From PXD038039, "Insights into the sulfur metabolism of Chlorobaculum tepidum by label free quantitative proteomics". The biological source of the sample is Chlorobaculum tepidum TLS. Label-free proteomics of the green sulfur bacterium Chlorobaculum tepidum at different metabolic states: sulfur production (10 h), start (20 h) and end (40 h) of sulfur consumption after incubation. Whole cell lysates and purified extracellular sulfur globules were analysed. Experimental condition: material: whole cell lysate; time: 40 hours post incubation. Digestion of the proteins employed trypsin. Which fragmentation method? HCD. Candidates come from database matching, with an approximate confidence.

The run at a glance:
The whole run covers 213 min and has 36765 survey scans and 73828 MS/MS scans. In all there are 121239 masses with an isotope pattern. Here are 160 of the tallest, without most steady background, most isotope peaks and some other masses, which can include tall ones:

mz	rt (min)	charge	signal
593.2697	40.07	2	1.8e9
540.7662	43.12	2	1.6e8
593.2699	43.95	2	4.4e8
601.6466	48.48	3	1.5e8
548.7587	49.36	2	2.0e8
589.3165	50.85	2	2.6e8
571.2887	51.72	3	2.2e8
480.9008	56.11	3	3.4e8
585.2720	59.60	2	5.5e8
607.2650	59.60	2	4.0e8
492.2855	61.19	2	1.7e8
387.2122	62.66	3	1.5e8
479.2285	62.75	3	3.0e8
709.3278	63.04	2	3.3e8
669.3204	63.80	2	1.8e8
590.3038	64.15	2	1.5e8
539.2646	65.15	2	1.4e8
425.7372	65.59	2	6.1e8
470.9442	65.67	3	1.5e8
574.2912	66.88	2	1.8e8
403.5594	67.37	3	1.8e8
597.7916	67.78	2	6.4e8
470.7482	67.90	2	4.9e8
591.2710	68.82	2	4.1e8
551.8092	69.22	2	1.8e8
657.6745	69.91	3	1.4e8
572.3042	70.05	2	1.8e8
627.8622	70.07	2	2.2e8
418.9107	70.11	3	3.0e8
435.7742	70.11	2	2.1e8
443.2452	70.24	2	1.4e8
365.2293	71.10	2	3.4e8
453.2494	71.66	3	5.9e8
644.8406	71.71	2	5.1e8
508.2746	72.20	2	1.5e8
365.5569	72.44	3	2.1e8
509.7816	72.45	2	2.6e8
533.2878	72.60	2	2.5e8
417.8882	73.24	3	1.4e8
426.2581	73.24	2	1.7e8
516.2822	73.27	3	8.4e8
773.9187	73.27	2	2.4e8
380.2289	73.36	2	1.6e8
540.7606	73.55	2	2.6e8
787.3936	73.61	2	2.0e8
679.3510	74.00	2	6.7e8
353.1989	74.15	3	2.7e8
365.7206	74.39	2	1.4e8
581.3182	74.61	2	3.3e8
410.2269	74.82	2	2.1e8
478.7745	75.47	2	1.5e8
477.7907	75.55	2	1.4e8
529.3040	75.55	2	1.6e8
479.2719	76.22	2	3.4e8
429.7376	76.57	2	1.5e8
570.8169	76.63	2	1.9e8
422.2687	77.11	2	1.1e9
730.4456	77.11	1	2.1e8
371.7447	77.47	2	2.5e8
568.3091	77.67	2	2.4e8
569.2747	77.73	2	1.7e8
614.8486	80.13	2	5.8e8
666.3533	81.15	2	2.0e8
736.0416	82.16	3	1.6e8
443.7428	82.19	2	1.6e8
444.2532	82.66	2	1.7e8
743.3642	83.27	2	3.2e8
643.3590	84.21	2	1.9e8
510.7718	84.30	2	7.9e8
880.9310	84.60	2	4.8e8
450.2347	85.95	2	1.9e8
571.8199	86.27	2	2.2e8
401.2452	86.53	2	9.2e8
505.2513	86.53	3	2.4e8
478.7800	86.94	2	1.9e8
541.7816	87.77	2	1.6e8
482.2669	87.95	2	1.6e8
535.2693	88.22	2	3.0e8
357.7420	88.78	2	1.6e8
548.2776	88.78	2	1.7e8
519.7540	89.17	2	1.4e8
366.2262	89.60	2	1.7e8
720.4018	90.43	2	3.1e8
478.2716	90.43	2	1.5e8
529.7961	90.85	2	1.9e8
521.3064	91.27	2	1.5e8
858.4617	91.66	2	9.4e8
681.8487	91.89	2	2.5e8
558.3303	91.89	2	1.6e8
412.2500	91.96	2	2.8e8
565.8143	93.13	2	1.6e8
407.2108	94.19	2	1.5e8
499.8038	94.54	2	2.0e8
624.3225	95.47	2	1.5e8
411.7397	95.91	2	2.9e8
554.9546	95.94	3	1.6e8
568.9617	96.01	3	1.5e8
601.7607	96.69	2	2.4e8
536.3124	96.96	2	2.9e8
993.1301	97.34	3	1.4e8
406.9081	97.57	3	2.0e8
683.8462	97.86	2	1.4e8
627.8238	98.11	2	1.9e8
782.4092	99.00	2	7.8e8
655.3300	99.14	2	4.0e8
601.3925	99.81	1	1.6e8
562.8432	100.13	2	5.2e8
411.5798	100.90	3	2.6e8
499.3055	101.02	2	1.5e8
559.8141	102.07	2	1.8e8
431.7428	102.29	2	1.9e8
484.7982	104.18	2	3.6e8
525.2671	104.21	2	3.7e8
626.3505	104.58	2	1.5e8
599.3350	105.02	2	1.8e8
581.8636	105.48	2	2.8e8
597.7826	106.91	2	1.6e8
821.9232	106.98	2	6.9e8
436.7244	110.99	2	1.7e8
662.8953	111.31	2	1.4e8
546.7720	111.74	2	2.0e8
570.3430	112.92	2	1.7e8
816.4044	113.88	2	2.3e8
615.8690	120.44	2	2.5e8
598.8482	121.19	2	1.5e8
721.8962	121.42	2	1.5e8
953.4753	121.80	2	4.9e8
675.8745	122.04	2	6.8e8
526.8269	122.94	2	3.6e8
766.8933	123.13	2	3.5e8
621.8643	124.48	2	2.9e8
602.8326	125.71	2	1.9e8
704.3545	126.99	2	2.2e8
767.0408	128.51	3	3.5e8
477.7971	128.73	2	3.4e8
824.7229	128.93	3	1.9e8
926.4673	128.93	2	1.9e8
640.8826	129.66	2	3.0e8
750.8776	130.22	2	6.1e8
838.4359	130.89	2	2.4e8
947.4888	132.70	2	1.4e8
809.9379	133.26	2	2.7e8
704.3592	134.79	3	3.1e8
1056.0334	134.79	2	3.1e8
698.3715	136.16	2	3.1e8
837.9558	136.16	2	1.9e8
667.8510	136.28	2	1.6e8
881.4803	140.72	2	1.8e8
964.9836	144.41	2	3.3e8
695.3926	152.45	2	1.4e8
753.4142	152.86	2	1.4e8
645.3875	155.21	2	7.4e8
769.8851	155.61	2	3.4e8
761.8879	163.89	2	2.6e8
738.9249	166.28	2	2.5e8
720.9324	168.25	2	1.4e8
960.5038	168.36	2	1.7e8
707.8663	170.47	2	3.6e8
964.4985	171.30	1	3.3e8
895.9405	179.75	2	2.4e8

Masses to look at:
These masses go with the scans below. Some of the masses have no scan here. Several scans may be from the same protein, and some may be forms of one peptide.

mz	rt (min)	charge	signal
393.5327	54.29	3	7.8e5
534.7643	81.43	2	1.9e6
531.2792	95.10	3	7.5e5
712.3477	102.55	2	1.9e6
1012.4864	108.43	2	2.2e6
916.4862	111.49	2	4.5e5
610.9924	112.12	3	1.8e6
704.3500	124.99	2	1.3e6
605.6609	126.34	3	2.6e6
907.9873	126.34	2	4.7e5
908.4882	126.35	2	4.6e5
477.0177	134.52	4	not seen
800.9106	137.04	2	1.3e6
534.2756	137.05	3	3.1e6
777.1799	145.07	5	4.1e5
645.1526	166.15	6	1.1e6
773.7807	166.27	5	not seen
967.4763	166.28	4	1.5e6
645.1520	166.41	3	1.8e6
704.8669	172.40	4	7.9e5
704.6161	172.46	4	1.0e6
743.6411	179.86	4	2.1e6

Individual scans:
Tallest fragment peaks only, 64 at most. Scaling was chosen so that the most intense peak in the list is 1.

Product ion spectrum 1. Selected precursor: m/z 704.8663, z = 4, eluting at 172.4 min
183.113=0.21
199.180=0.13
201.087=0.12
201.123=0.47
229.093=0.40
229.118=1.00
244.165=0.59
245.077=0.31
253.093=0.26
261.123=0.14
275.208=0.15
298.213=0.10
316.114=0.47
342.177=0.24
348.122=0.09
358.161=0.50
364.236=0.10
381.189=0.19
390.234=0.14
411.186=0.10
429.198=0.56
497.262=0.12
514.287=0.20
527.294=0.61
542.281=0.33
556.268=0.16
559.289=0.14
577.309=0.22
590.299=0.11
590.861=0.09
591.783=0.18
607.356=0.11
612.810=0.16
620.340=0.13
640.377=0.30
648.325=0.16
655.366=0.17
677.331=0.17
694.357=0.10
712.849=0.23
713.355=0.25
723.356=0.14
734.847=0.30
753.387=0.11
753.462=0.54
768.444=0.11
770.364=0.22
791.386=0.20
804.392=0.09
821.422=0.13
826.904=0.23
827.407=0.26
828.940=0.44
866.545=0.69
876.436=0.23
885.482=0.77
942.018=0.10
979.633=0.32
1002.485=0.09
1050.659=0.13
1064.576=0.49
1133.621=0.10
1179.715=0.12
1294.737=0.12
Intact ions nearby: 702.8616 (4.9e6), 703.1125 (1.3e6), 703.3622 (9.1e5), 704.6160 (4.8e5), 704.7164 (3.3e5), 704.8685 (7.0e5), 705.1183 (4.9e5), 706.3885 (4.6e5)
Fragment assignments: 201.123 is a2, 229.118 is b2, 244.165 is y2, 358.161 is b3, 429.198 is internal DELA, 514.287 is a5, 542.281 is b5, 559.289 is internal PSFLN, 620.340 is y5, 791.386 is b13²⁺, 826.904 is b14²⁺, 827.407 is b14²⁺+i, 876.436 is b15²⁺, 1064.576 is y9
Peptide: LDELAEQFIRDHNAVPSFLNYVPK as its M+1 isotope
ID confidence: strong
Protein: Methionine aminopeptidase (map, Q8KAJ2)

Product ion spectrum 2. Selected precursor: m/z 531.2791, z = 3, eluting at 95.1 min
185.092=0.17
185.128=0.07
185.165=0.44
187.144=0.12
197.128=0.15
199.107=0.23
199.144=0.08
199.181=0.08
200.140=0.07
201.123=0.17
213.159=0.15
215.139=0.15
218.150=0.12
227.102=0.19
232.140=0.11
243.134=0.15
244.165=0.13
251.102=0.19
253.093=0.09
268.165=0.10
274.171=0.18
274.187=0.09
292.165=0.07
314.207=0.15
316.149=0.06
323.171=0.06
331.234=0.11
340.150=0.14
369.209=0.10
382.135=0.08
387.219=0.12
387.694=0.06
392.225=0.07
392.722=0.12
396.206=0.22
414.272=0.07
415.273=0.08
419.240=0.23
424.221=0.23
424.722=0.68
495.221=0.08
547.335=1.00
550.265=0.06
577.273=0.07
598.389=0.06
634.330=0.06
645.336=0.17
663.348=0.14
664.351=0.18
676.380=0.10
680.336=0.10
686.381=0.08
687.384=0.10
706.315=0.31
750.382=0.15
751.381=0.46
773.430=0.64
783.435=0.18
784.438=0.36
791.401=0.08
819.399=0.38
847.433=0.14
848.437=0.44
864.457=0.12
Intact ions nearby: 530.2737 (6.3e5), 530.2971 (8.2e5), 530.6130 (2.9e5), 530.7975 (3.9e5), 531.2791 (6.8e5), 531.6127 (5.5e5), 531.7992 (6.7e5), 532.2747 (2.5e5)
Fragment assignments: 232.140 is y2, 387.219 is y7²⁺, 577.273 is b6, 676.380 is y6, 773.430 is y7, 791.401 is a8, 819.399 is b8
Peptide: SGM[+15.9949]TLAIEPM[+15.9949]IALGR
ID confidence: strong
Protein: Methionine aminopeptidase (map, Q8KAJ2)

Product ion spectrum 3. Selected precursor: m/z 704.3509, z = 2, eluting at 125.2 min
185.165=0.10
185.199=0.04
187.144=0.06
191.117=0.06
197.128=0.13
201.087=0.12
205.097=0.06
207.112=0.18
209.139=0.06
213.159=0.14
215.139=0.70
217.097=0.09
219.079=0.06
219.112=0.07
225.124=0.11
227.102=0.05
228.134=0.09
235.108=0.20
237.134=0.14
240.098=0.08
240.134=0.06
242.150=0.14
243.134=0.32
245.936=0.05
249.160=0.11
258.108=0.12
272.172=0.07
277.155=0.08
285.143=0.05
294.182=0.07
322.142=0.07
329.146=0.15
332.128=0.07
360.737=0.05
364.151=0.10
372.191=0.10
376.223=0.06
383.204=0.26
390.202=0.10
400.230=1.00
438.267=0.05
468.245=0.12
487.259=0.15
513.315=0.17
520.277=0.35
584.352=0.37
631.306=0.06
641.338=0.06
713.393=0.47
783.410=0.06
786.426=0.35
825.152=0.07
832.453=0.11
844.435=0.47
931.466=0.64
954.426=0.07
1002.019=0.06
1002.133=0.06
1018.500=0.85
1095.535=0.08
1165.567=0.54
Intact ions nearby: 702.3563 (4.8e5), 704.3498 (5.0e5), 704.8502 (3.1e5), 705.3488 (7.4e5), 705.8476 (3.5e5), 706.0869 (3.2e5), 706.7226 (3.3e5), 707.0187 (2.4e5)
Fragment assignments: 201.087 is internal EA, 207.112 is internal FS-CO, 215.139 is a2, 217.097 is internal FS-H2O, 219.079 is internal SM, 225.124 is b2-H2O, 235.108 is internal FS, 243.134 is b2, 322.142 is internal FSS, 332.128 is internal MEA, 372.191 is b3-H2O, 383.204 is y4-NH3, 390.202 is b3, 400.230 is y4, 513.315 is y5, 584.352 is y6, 713.393 is y7, 844.435 is y8, 931.466 is y9, 1018.500 is y10, 1165.567 is y11
Peptide: ELFSSMEAIPGAR
ID confidence: very strong
Protein: Putative 5'(3')-deoxyribonucleotidase (CT1214, Q8KD41)

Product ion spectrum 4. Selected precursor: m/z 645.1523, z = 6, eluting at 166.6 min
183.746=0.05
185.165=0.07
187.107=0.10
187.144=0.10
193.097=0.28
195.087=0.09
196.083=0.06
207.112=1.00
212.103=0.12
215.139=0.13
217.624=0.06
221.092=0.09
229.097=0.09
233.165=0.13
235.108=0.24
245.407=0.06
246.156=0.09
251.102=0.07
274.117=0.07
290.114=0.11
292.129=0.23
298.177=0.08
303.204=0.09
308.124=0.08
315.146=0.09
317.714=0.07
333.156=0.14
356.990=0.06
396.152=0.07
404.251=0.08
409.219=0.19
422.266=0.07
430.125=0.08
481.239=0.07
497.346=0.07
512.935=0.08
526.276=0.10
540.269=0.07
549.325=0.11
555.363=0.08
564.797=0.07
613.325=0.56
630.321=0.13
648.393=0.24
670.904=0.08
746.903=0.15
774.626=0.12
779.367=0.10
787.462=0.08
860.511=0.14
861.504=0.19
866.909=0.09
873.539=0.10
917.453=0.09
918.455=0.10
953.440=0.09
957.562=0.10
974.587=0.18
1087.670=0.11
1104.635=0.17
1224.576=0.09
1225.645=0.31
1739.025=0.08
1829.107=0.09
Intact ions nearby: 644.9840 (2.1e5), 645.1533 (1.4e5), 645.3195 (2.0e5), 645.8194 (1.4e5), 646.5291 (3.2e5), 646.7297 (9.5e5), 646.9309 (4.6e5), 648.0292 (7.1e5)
Fragment assignments: 207.112 is a2, 235.108 is b2, 274.117 is b3-H2O, 290.114 is internal GYS-H2O, 292.129 is b3, 303.204 is y3, 308.124 is internal GYS, 396.152 is internal HEE, 404.251 is y4, 409.219 is y11³⁺, 564.797 is y10²⁺, 613.325 is y11²⁺, 746.903 is y14²⁺, 1225.645 is y11
Peptide: SFGYSVIENMVGHGIGSELHEEPAVPNYGRPHTGVK as its M+1 isotope
ID confidence: weak
Protein: Methionine aminopeptidase (map, Q8KAJ2), if the peptide is right

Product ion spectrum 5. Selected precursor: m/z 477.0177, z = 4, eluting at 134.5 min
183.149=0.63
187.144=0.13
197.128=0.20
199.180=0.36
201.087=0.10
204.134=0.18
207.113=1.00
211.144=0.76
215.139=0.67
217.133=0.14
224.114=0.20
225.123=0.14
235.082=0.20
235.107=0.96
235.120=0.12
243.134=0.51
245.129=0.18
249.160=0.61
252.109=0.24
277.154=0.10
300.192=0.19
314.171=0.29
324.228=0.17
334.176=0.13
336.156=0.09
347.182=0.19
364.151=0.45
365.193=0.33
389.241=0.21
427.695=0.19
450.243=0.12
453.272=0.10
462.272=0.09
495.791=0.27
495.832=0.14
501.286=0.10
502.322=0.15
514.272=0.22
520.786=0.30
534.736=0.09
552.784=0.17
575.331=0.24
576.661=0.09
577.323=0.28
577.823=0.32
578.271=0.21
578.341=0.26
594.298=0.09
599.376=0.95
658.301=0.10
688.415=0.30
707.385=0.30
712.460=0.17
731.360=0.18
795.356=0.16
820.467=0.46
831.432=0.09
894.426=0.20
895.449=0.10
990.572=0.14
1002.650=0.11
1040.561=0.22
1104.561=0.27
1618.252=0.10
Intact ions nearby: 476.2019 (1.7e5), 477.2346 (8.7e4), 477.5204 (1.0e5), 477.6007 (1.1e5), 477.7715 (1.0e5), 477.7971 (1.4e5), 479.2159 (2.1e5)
Fragment assignments: no assignments
Peptide: unidentified

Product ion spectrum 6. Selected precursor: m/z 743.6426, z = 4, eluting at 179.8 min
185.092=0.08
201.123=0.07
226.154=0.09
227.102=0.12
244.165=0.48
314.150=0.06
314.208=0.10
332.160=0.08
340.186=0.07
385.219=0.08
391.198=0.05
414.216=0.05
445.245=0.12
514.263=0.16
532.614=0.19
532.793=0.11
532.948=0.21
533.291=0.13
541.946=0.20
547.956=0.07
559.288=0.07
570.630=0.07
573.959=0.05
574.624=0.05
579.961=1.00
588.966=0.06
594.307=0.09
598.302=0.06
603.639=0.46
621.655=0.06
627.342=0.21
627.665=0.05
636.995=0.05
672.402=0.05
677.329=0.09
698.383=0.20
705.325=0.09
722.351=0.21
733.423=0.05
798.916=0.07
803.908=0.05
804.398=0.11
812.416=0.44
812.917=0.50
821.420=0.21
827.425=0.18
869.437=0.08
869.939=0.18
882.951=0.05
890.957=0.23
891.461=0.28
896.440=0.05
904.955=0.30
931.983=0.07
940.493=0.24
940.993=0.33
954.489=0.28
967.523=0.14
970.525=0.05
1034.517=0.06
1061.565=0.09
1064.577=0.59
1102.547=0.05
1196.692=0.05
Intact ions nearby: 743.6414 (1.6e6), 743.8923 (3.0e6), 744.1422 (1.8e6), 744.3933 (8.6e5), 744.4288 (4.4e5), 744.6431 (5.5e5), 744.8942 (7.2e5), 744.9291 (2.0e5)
Fragment assignments: 185.092 is internal PS, 226.154 is y2-H2O, 244.165 is y2, 314.150 is internal PSF-H2O, 332.160 is internal PSF, 385.219 is b3, 391.198 is internal LNY, 414.216 is b7²⁺, 445.245 is internal PSFL, 514.263 is b4, 532.793 is y9²⁺, 533.291 is y9²⁺+i, 541.946 is b13³⁺, 559.288 is internal PSFLN, 579.961 is b14³⁺, 603.639 is b15³⁺, 627.342 is b5, 698.383 is b6, 722.351 is internal PSFLNY, 733.423 is y6, 803.908 is b13-NH3²⁺, 812.416 is b13²⁺, 812.917 is b13²⁺+i, 827.425 is b7, 869.437 is b14²⁺, 896.440 is b15-NH3²⁺, 904.955 is b15²⁺, 954.489 is b16²⁺, 967.523 is y8, 1064.577 is y9, 1102.547 is b9
Peptide: RLDELAEQFIRDHNAVPSFLNYVPK
ID confidence: very strong
Protein: Methionine aminopeptidase (map, Q8KAJ2)

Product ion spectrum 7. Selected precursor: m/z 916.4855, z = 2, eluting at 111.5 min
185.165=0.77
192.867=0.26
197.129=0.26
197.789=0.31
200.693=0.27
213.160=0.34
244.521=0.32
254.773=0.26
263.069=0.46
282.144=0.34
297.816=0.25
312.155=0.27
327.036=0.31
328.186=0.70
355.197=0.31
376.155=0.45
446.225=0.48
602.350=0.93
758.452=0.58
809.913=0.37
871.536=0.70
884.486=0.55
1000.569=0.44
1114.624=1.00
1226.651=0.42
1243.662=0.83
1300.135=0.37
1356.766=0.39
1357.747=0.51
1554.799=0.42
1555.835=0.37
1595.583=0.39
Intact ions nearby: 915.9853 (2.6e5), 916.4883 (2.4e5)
Fragment assignments: 185.165 is a2, 213.160 is b2, 263.069 is internal DM[+15.9949], 328.186 is b3, 355.197 is internal PGIS, 376.155 is internal LDM[+15.9949], 602.350 is y6, 758.452 is y7, 809.913 is y14²⁺, 871.536 is y8, 1000.569 is y9, 1114.624 is y10, 1226.651 is y11-NH3, 1243.662 is y11
Peptide: VLDM[+15.9949]LENEIRPGISTK as its M+1 isotope
ID confidence: very strong
Protein: Methionine aminopeptidase (map, Q8KAJ2)

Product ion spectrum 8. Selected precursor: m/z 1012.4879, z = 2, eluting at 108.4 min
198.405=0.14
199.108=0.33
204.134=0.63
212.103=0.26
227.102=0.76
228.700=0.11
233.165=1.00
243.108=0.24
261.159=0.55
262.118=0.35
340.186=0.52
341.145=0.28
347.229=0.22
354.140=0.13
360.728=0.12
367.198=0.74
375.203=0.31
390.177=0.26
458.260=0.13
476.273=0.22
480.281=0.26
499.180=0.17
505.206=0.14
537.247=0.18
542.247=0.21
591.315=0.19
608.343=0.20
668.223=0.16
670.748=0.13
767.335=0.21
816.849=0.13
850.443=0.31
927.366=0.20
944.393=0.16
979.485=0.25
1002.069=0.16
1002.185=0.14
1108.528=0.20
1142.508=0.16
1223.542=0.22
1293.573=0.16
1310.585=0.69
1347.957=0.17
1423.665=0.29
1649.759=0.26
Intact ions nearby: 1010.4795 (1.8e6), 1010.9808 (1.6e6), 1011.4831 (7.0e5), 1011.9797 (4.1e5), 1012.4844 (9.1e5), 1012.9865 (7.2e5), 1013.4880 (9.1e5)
Fragment assignments: 199.108 is internal PE-CO, 204.134 is y2, 212.103 is internal NP, 227.102 is internal PE, 233.165 is a2, 243.108 is internal NQ, 261.159 is b2, 262.118 is internal FN, 340.186 is internal PEL, 341.145 is internal NPE, 367.198 is y3, 375.203 is b3, 480.281 is y4, 542.247 is internal PELSD, 591.315 is y5-NH3, 608.343 is y5, 850.443 is y7, 979.485 is y8, 1108.528 is y9, 1223.542 is y10, 1310.585 is y11, 1423.665 is y12, 1649.759 is y14
Peptide: LFNPELSDEENQQLYGK
ID confidence: very strong
Protein: 6-carboxy-5,6,7,8-tetrahydropterin synthase (CT0782, Q8KEA7)

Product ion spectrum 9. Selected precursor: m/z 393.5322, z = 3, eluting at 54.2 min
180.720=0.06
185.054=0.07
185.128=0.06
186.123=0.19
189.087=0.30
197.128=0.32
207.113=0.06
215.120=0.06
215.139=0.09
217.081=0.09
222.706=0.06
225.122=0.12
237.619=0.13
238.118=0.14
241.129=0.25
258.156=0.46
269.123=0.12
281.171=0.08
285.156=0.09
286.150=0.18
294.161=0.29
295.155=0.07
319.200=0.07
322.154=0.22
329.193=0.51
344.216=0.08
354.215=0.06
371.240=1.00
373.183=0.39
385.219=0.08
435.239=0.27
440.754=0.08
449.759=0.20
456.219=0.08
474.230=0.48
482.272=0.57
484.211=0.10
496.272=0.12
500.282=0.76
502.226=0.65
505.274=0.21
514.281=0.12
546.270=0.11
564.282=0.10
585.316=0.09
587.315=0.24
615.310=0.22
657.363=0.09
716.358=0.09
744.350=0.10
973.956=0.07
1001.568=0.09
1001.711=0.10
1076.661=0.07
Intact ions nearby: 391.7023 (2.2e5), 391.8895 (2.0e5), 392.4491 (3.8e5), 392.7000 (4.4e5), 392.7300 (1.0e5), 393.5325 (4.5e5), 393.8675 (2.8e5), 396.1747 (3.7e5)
Fragment assignments: 189.087 is a2, 217.081 is b2, 258.156 is y2-CH4SO, 322.154 is y2, 371.240 is y3-CH4SO, 373.183 is b3, 435.239 is y3, 474.230 is a4, 484.211 is b4-H2O, 500.282 is y4-CH4SO, 502.226 is b4, 514.281 is y8-CH4SO²⁺, 546.270 is y8²⁺, 564.282 is y4, 587.315 is a5, 615.310 is b5, 716.358 is a6, 744.350 is b6
Peptide: SEREIELM[+15.9949]R
ID confidence: very strong
Protein: Methionine aminopeptidase (map, Q8KAJ2)

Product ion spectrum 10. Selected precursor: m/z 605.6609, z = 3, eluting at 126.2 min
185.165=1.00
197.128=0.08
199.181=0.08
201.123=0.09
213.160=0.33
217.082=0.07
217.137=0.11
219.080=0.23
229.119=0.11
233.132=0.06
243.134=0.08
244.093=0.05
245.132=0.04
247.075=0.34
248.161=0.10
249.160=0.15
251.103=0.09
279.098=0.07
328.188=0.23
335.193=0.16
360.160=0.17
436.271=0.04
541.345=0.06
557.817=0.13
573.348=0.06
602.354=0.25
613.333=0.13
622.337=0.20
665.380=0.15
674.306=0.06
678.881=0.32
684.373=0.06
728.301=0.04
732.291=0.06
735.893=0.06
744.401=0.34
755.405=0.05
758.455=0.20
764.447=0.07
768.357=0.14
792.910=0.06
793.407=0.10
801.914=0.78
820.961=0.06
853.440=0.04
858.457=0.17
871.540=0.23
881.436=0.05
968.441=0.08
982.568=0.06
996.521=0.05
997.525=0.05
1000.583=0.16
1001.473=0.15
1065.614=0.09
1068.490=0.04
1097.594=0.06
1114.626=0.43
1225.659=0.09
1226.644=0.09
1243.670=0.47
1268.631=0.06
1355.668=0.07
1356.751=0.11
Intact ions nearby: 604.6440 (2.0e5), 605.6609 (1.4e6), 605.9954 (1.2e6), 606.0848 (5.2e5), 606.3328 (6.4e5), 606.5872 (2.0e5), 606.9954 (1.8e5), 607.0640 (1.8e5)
Fragment assignments: 185.165 is a2, 201.123 is internal IS, 213.160 is b2, 217.137 is internal ML-CO, 219.080 is internal DM-CO, 229.119 is internal LD, 243.134 is internal LE, 244.093 is internal EN, 245.132 is internal ML, 247.075 is internal DM, 248.161 is y2, 328.188 is b3, 335.193 is y3, 360.160 is internal LDM, 436.271 is y8²⁺, 557.817 is y10²⁺, 602.354 is y6, 613.333 is y11-H2O²⁺, 622.337 is y11²⁺, 678.881 is y12²⁺, 735.893 is y13-NH3²⁺, 744.401 is y13²⁺, 758.455 is y7, 792.910 is y14-H2O²⁺, 793.407 is y14-NH3²⁺, 801.914 is y14²⁺, 858.457 is y15²⁺, 871.540 is y8, 982.568 is y9-H2O, 1000.583 is y9, 1097.594 is y10-NH3, 1114.626 is y10, 1225.659 is y11-H2O, 1226.644 is y11-NH3, 1243.670 is y11, 1356.751 is y12
Peptide: VLDMLENEIRPGISTK
ID confidence: very strong
Protein: Methionine aminopeptidase (map, Q8KAJ2)

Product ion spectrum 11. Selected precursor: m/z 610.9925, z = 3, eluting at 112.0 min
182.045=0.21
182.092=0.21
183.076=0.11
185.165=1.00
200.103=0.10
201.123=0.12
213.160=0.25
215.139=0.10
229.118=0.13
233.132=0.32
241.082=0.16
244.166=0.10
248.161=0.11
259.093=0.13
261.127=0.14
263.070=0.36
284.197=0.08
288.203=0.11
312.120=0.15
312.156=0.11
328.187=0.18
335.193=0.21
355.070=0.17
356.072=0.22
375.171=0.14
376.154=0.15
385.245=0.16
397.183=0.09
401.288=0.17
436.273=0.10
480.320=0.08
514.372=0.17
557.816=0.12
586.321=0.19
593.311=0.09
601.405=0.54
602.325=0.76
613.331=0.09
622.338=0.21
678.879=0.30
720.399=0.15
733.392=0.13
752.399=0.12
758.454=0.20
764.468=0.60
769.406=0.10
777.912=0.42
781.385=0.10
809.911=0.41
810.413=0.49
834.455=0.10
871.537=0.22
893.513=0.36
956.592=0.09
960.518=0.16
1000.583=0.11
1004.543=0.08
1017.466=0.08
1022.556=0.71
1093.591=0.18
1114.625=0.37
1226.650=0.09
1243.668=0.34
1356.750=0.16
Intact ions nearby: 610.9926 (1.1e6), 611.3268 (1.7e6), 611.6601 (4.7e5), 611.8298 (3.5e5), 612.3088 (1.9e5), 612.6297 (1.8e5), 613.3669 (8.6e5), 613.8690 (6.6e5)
Against scan 10, this peptide measures about 15.99 Da heavier. Shared peaks include scan 10's y8²⁺, y9, y10, y10²⁺, y11, y11²⁺, y12 and y12²⁺. Shifted by that mass, divided by the ion's charge: that scan's y13²⁺ to 752.399, y14²⁺ to 809.911.
Fragment assignments: 185.165 is a2, 213.160 is b2, 248.161 is y2, 328.187 is b3, 335.193 is y3, 376.154 is internal LDM[+15.9949], 436.273 is y8²⁺, 557.816 is y10²⁺, 613.331 is y11-H2O²⁺, 622.338 is y11²⁺, 678.879 is y12²⁺, 720.399 is y13-CH4SO²⁺, 752.399 is y13²⁺, 758.454 is y7, 777.912 is y14-CH4SO²⁺, 809.911 is y14²⁺, 810.413 is y14²⁺+i, 871.537 is y8, 1000.583 is y9, 1114.625 is y10, 1226.650 is y11-NH3, 1243.668 is y11, 1356.750 is y12
Peptide: VLDM[+15.9949]LENEIRPGISTK
ID confidence: very strong
Protein: Methionine aminopeptidase (map, Q8KAJ2)
Further peaks fit a co-eluting peptide: QAEEYSLLLR, 2+, precursor 611.33. Ions: 200.103 is b2, 288.203 is y2, 401.288 is y3, 514.372 is y4, 601.405 is y5, 764.468 is y6, 893.513 is y7, 1022.556 is y8, 1093.591 is y9

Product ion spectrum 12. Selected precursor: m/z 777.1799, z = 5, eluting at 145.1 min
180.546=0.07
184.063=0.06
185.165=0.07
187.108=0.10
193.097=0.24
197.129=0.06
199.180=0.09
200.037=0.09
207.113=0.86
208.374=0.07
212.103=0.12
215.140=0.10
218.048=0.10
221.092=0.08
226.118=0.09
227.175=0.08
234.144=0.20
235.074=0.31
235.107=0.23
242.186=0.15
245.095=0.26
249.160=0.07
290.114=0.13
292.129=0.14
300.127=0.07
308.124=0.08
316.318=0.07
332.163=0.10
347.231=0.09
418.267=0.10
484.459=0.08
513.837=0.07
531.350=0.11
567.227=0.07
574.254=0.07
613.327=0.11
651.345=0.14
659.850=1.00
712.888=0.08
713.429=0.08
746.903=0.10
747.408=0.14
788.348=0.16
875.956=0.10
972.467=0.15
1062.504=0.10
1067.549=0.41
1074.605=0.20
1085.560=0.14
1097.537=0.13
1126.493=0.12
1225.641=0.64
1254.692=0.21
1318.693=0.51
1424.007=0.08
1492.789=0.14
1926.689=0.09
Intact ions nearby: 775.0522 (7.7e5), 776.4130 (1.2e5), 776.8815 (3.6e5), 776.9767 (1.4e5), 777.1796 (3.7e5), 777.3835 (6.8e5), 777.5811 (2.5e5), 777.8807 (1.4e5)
Fragment assignments: 207.113 is a2, 235.107 is b2, 290.114 is internal GYS-H2O, 292.129 is b3, 308.124 is internal GYS, 613.327 is y11²⁺, 746.903 is y14²⁺, 747.408 is y14²⁺+i, 1126.493 is b10-H2O, 1225.641 is y11, 1492.789 is y14
Peptide: SFGYSVIENM[+15.9949]VGHGIGSELHEEPAVPNYGRPHTGVK as its M+1 isotope
ID confidence: weak
Protein: Methionine aminopeptidase (map, Q8KAJ2), if the peptide is right

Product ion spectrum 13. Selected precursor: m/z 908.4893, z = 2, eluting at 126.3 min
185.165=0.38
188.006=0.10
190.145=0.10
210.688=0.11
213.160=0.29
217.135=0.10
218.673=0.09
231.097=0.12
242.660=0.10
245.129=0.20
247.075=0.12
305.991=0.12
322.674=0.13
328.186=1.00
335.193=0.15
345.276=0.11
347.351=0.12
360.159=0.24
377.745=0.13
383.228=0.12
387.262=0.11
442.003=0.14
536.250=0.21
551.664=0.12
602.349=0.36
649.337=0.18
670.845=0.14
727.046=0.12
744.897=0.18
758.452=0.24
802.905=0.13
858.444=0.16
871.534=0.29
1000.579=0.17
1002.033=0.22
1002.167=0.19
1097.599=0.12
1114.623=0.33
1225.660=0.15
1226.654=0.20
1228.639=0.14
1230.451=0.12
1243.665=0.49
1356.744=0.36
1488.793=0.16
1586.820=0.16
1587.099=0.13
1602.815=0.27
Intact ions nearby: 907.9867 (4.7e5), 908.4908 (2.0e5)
Fragment assignments: 185.165 is a2, 213.160 is b2, 247.075 is internal DM, 328.186 is b3, 335.193 is y3, 360.159 is internal LDM, 602.349 is y6, 758.452 is y7, 871.534 is y8, 1000.579 is y9, 1097.599 is y10-NH3, 1114.623 is y10, 1225.660 is y11-H2O, 1226.654 is y11-H2O+i, 1243.665 is y11, 1356.744 is y12, 1602.815 is y14
Peptide: VLDMLENEIRPGISTK as its M+1 isotope
ID confidence: very strong
Protein: Methionine aminopeptidase (map, Q8KAJ2)

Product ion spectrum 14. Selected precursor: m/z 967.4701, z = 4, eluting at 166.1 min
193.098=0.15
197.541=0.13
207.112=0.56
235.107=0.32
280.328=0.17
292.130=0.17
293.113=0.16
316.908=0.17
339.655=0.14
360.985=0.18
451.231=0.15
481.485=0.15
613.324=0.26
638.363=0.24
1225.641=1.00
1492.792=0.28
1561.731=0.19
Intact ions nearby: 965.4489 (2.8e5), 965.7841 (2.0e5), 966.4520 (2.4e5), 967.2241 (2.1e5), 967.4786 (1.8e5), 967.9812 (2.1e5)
Fragment assignments: 207.112 is a2, 235.107 is b2, 292.130 is b3, 613.324 is y11²⁺, 638.363 is y6, 1225.641 is y11, 1492.792 is y14
Peptide: SFGYSVIEN[+0.9840]MVGHGIGSELHEEPAVPNYGRPHTGVK as its M+1 isotope
ID confidence: weak
Protein: Methionine aminopeptidase (map, Q8KAJ2), if the peptide is right

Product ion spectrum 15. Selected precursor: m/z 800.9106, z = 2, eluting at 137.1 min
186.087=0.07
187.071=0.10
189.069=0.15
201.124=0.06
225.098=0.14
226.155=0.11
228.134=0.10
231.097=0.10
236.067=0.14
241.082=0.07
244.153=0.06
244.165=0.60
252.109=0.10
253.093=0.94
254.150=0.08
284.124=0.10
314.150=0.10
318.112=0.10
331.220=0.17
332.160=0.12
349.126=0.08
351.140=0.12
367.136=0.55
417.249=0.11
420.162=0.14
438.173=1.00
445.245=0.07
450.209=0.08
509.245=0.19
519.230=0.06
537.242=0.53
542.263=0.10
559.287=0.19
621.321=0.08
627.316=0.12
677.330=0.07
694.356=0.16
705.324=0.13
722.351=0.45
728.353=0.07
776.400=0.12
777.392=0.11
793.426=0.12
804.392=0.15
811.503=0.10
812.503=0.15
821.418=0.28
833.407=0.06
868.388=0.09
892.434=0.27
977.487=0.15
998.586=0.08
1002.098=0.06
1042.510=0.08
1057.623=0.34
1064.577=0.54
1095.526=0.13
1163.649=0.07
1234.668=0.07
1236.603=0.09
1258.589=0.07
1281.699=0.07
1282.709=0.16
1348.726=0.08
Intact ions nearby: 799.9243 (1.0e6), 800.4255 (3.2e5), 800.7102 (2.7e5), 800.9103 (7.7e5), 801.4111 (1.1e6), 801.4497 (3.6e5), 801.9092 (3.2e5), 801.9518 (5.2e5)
Fragment assignments: 186.087 is internal NA, 225.098 is a2, 226.155 is y2-H2O, 228.134 is internal LN, 244.165 is y2, 252.109 is internal HN, 253.093 is b2, 314.150 is internal PSF-H2O, 332.160 is internal PSF, 349.126 is b3-H2O, 367.136 is b3, 420.162 is b4-H2O, 438.173 is b4, 445.245 is internal PSFL, 509.245 is a5, 519.230 is b5-H2O, 537.242 is b5, 559.287 is internal PSFLN, 722.351 is internal PSFLNY, 868.388 is b8, 1064.577 is y9, 1095.526 is b10, 1163.649 is y10, 1258.589 is b11, 1348.726 is y12
Peptide: DHNAVPSFLNYVPK
ID confidence: very strong
Protein: Methionine aminopeptidase (map, Q8KAJ2)

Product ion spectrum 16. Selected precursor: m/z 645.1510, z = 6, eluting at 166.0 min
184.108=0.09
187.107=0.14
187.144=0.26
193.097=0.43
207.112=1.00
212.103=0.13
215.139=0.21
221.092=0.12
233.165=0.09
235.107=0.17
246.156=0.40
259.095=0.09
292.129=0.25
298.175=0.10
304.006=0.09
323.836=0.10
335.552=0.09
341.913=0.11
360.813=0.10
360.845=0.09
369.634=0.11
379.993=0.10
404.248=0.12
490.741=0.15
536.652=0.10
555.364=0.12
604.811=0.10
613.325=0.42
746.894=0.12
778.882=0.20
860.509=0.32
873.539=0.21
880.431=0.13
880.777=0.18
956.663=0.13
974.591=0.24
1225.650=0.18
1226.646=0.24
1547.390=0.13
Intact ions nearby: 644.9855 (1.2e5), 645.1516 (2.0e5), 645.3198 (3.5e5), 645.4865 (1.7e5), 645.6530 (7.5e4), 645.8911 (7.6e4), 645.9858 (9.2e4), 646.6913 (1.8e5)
Fragment assignments: 207.112 is a2, 235.107 is b2, 292.129 is b3, 404.248 is y4, 604.811 is y11-NH3²⁺, 613.325 is y11²⁺, 746.894 is y14²⁺, 1225.650 is y11, 1226.646 is y11+i
Peptide: SFGYSVIENMVGHGIGSELHEEPAVPNYGRPHTGVK as its M+1 isotope
ID confidence: weak
Also possible: SFGYSVIEN[+0.9840]MVGHGIGSELHEEPAVPNYGRPHTGVK (very weak)
Protein: Methionine aminopeptidase (map, Q8KAJ2), if the peptide is right

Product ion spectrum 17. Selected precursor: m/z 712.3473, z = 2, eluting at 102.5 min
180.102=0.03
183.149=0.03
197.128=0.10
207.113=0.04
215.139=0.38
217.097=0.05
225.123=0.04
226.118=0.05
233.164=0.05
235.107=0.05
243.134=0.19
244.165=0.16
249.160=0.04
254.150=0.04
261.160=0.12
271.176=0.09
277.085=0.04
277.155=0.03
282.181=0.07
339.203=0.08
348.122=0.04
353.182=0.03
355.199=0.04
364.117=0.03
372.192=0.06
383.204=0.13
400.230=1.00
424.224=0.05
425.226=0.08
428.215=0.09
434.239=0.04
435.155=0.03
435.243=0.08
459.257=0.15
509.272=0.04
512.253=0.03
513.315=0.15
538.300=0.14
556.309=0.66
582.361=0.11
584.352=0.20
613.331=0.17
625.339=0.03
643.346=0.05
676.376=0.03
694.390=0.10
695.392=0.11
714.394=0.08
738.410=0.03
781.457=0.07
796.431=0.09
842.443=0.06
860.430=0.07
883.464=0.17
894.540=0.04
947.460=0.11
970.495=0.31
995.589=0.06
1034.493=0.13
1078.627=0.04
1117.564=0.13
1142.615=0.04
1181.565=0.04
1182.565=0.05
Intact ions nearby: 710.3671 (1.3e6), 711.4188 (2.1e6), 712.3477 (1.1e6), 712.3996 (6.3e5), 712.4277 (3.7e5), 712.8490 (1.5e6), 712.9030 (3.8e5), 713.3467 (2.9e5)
Against scan 3, the neutral mass is about 15.99 Da heavier. Shared peaks include scan 3's b2, y4, y5 and y6. Moved by the same mass: that scan's y8 to 860.430, y9 to 947.460, y10 to 1034.493, y11 to 1181.565.
Fragment assignments: 215.139 is a2, 225.123 is b2-H2O, 226.118 is internal PGA, 243.134 is b2, 282.181 is internal AIP, 339.203 is internal AIPG, 348.122 is internal M[+15.9949]EA, 364.117 is internal SM[+15.9949]E, 372.192 is b3-H2O, 383.204 is y4-NH3, 400.230 is y4, 435.155 is internal SM[+15.9949]EA, 513.315 is y5, 584.352 is y6, 796.431 is y8-CH4SO, 860.430 is y8, 883.464 is y9-CH4SO, 947.460 is y9, 970.495 is y10-CH4SO, 1034.493 is y10, 1117.564 is y11-CH4SO, 1181.565 is y11, 1182.565 is y11+i
Peptide: ELFSSM[+15.9949]EAIPGAR
ID confidence: very strong
Protein: Putative 5'(3')-deoxyribonucleotidase (CT1214, Q8KD41)

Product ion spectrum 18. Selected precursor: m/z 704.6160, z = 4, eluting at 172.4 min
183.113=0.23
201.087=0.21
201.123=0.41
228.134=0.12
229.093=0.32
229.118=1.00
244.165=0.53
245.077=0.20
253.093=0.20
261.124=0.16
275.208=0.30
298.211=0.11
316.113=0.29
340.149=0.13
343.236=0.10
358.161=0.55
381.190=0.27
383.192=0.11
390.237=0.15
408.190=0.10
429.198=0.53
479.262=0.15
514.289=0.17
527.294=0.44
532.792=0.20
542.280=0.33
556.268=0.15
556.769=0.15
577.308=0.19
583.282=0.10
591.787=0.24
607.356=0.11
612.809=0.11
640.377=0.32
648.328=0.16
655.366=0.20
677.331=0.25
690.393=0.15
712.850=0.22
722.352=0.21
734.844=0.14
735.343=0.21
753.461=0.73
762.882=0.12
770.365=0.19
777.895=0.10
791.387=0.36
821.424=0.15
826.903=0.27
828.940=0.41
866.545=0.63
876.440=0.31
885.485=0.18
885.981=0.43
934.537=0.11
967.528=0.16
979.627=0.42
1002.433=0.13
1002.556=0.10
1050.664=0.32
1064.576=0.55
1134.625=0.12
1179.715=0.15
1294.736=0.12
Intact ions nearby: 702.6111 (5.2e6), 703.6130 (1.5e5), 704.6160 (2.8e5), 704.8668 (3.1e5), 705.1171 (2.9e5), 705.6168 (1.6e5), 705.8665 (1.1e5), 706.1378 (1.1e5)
Compared with scan 6, the neutral mass is about 156.11 Da lighter. Recurring here: scan 6's y2, y8, y9 and y9²⁺. Shifted by that mass, divided by the ion's charge: that scan's b3 to 229.118 (b2 here), b4 to 358.161 (b3 here), b6 to 542.280 (b5 here), b14²⁺ to 791.387 (b13²⁺ here), b15²⁺ to 826.903 (b14²⁺ here).
Fragment assignments: 201.123 is a2, 229.118 is b2, 244.165 is y2, 340.149 is b3-H2O, 343.236 is y3, 358.161 is b3, 429.198 is internal DELA, 514.289 is a5, 532.792 is y9²⁺, 542.280 is b5, 722.352 is internal PSFLNY, 791.387 is b13²⁺, 826.903 is b14²⁺, 876.440 is b15²⁺, 967.528 is y8, 1064.576 is y9
Peptide: LDELAEQFIRDHNAVPSFLNYVPK
ID confidence: strong
Protein: Methionine aminopeptidase (map, Q8KAJ2)

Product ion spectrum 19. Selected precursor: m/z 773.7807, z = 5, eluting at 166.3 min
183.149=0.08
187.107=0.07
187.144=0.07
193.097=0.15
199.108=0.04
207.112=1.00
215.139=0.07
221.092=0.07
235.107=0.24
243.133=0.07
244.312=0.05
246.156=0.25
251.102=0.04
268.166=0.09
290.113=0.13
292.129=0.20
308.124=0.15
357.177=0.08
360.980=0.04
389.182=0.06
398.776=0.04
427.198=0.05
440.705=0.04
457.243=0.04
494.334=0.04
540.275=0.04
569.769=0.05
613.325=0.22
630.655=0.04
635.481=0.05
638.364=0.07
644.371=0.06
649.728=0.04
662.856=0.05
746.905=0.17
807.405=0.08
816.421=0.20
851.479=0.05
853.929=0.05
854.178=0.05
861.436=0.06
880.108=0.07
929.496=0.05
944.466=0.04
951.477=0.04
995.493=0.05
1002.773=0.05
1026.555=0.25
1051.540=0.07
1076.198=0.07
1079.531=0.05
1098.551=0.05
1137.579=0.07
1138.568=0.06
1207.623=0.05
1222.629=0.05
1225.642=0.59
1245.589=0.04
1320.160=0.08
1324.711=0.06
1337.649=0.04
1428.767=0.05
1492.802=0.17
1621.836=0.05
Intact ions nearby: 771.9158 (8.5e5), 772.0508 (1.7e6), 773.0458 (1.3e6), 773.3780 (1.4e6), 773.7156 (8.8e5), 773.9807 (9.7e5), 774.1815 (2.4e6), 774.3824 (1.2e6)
Fragment assignments: 187.107 is internal SV, 193.097 is internal GY-CO, 207.112 is a2, 215.139 is internal IE-CO, 221.092 is internal GY, 235.107 is b2, 243.133 is internal IE, 251.102 is internal YS, 268.166 is internal PAV, 290.113 is internal GYS-H2O, 292.129 is b3, 308.124 is internal GYS, 357.177 is internal IEN, 613.325 is y11²⁺, 638.364 is y6, 662.856 is y12²⁺, 746.905 is y14²⁺, 851.479 is y8, 880.108 is y25³⁺, 944.466 is y17²⁺, 1137.579 is y21²⁺, 1207.623 is y11-H2O, 1222.629 is y23²⁺, 1225.642 is y11, 1324.711 is y12, 1492.802 is y14, 1621.836 is y15
Peptide: SFGYSVIENMVGHGIGSELHEEPAVPNYGRPHTGVK
ID confidence: strong
Protein: Methionine aminopeptidase (map, Q8KAJ2)

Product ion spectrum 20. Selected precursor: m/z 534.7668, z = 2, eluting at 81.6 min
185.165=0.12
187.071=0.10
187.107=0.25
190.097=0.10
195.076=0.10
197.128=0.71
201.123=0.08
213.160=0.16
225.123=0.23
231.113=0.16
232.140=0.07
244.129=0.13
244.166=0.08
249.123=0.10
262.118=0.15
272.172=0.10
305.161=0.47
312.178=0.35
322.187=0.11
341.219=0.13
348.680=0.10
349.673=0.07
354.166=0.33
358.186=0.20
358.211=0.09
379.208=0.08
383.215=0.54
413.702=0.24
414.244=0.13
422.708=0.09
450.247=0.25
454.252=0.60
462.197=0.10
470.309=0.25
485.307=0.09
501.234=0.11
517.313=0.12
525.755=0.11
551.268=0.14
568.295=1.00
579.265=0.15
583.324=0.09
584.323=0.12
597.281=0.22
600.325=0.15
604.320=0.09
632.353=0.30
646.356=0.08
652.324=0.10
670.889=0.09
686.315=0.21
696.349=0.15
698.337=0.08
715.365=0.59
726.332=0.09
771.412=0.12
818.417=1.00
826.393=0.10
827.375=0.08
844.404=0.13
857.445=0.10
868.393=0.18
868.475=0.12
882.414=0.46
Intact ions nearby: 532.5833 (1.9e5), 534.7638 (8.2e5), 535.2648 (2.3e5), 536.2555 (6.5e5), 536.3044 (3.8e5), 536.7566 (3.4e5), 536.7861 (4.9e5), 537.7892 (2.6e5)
Fragment assignments: 197.128 is a2, 225.123 is b2, 262.118 is internal FN, 312.178 is y2, 349.673 is y6-NH3²⁺, 354.166 is b3, 358.186 is y6²⁺, 383.215 is y3, 413.702 is y7-H2O²⁺, 422.708 is y7²⁺, 454.252 is y4, 462.197 is internal EFNA, 501.234 is b4, 525.755 is p-H2O²⁺, 551.268 is y5-NH3, 568.295 is y5, 686.315 is b6, 698.337 is y6-NH3, 715.365 is y6, 826.393 is y7-H2O, 827.375 is y7-NH3, 844.404 is y7
Peptide: [-17.0265]-QIEFNAAHR
ID confidence: very strong
Protein: 6-carboxy-5,6,7,8-tetrahydropterin synthase (CT0782, Q8KEA7)
Further peaks fit a co-eluting peptide: SVGEVM[+15.9949]AFGR, 2+, precursor 534.76. Ions: 187.107 is b2, 232.140 is y2, 244.129 is b3, 379.208 is y3, 450.247 is y4, 597.281 is y5, 696.349 is y6, 882.414 is y8

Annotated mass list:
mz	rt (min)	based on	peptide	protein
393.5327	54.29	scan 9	SEREIELM[+15.9949]R	map
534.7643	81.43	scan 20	[-17.0265]-QIEFNAAHR	6-carboxy-5,6,7,8-tetrahydropterin synthase (Q8KEA7)
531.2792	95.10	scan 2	SGM[+15.9949]TLAIEPM[+15.9949]IALGR	map
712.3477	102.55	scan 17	ELFSSM[+15.9949]EAIPGAR	CT1214
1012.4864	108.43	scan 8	LFNPELSDEENQQLYGK	6-carboxy-5,6,7,8-tetrahydropterin synthase (Q8KEA7)
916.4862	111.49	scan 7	VLDM[+15.9949]LENEIRPGISTK as its M+1 isotope	map
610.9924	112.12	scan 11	VLDM[+15.9949]LENEIRPGISTK	map
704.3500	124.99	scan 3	ELFSSMEAIPGAR	CT1214
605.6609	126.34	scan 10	VLDMLENEIRPGISTK	map
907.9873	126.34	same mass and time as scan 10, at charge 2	VLDMLENEIRPGISTK	map
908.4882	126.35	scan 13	VLDMLENEIRPGISTK as its M+1 isotope	map
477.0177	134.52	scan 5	no label	-
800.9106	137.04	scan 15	DHNAVPSFLNYVPK	map
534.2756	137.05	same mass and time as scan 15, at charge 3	DHNAVPSFLNYVPK	map
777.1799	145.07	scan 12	SFGYSVIENM[+15.9949]VGHGIGSELHEEPAVPNYGRPHTGVK as its M+1 isotope (uncertain)	map, if the peptide is right
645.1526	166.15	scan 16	SFGYSVIENMVGHGIGSELHEEPAVPNYGRPHTGVK as its M+1 isotope (only a guess)	map, if the peptide is right
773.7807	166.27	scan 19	SFGYSVIENMVGHGIGSELHEEPAVPNYGRPHTGVK	map
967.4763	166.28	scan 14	SFGYSVIEN[+0.9840]MVGHGIGSELHEEPAVPNYGRPHTGVK as its M+1 isotope (uncertain)	map, if the peptide is right
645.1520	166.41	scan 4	SFGYSVIENMVGHGIGSELHEEPAVPNYGRPHTGVK as its M+1 isotope (uncertain)	map, if the peptide is right
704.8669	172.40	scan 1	LDELAEQFIRDHNAVPSFLNYVPK as its M+1 isotope	map
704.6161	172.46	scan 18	LDELAEQFIRDHNAVPSFLNYVPK	map
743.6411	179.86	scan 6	RLDELAEQFIRDHNAVPSFLNYVPK	map

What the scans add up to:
- Scans 1, 2, 6, 7, 9, 10, 11, 13, 15, 18 and 19: 7 peptides of Methionine aminopeptidase (map, Q8KAJ2). These scans cover residues 6-14, 23-63, 165-200 and 203-217 of its 257 residues. Scans 4, 12, 14 and 16 may belong here too.
- Scans 8 and 20: 2 peptides of 6-carboxy-5,6,7,8-tetrahydropterin synthase (CT0782, Q8KEA7). These scans cover residues 16-41 of its 149 residues.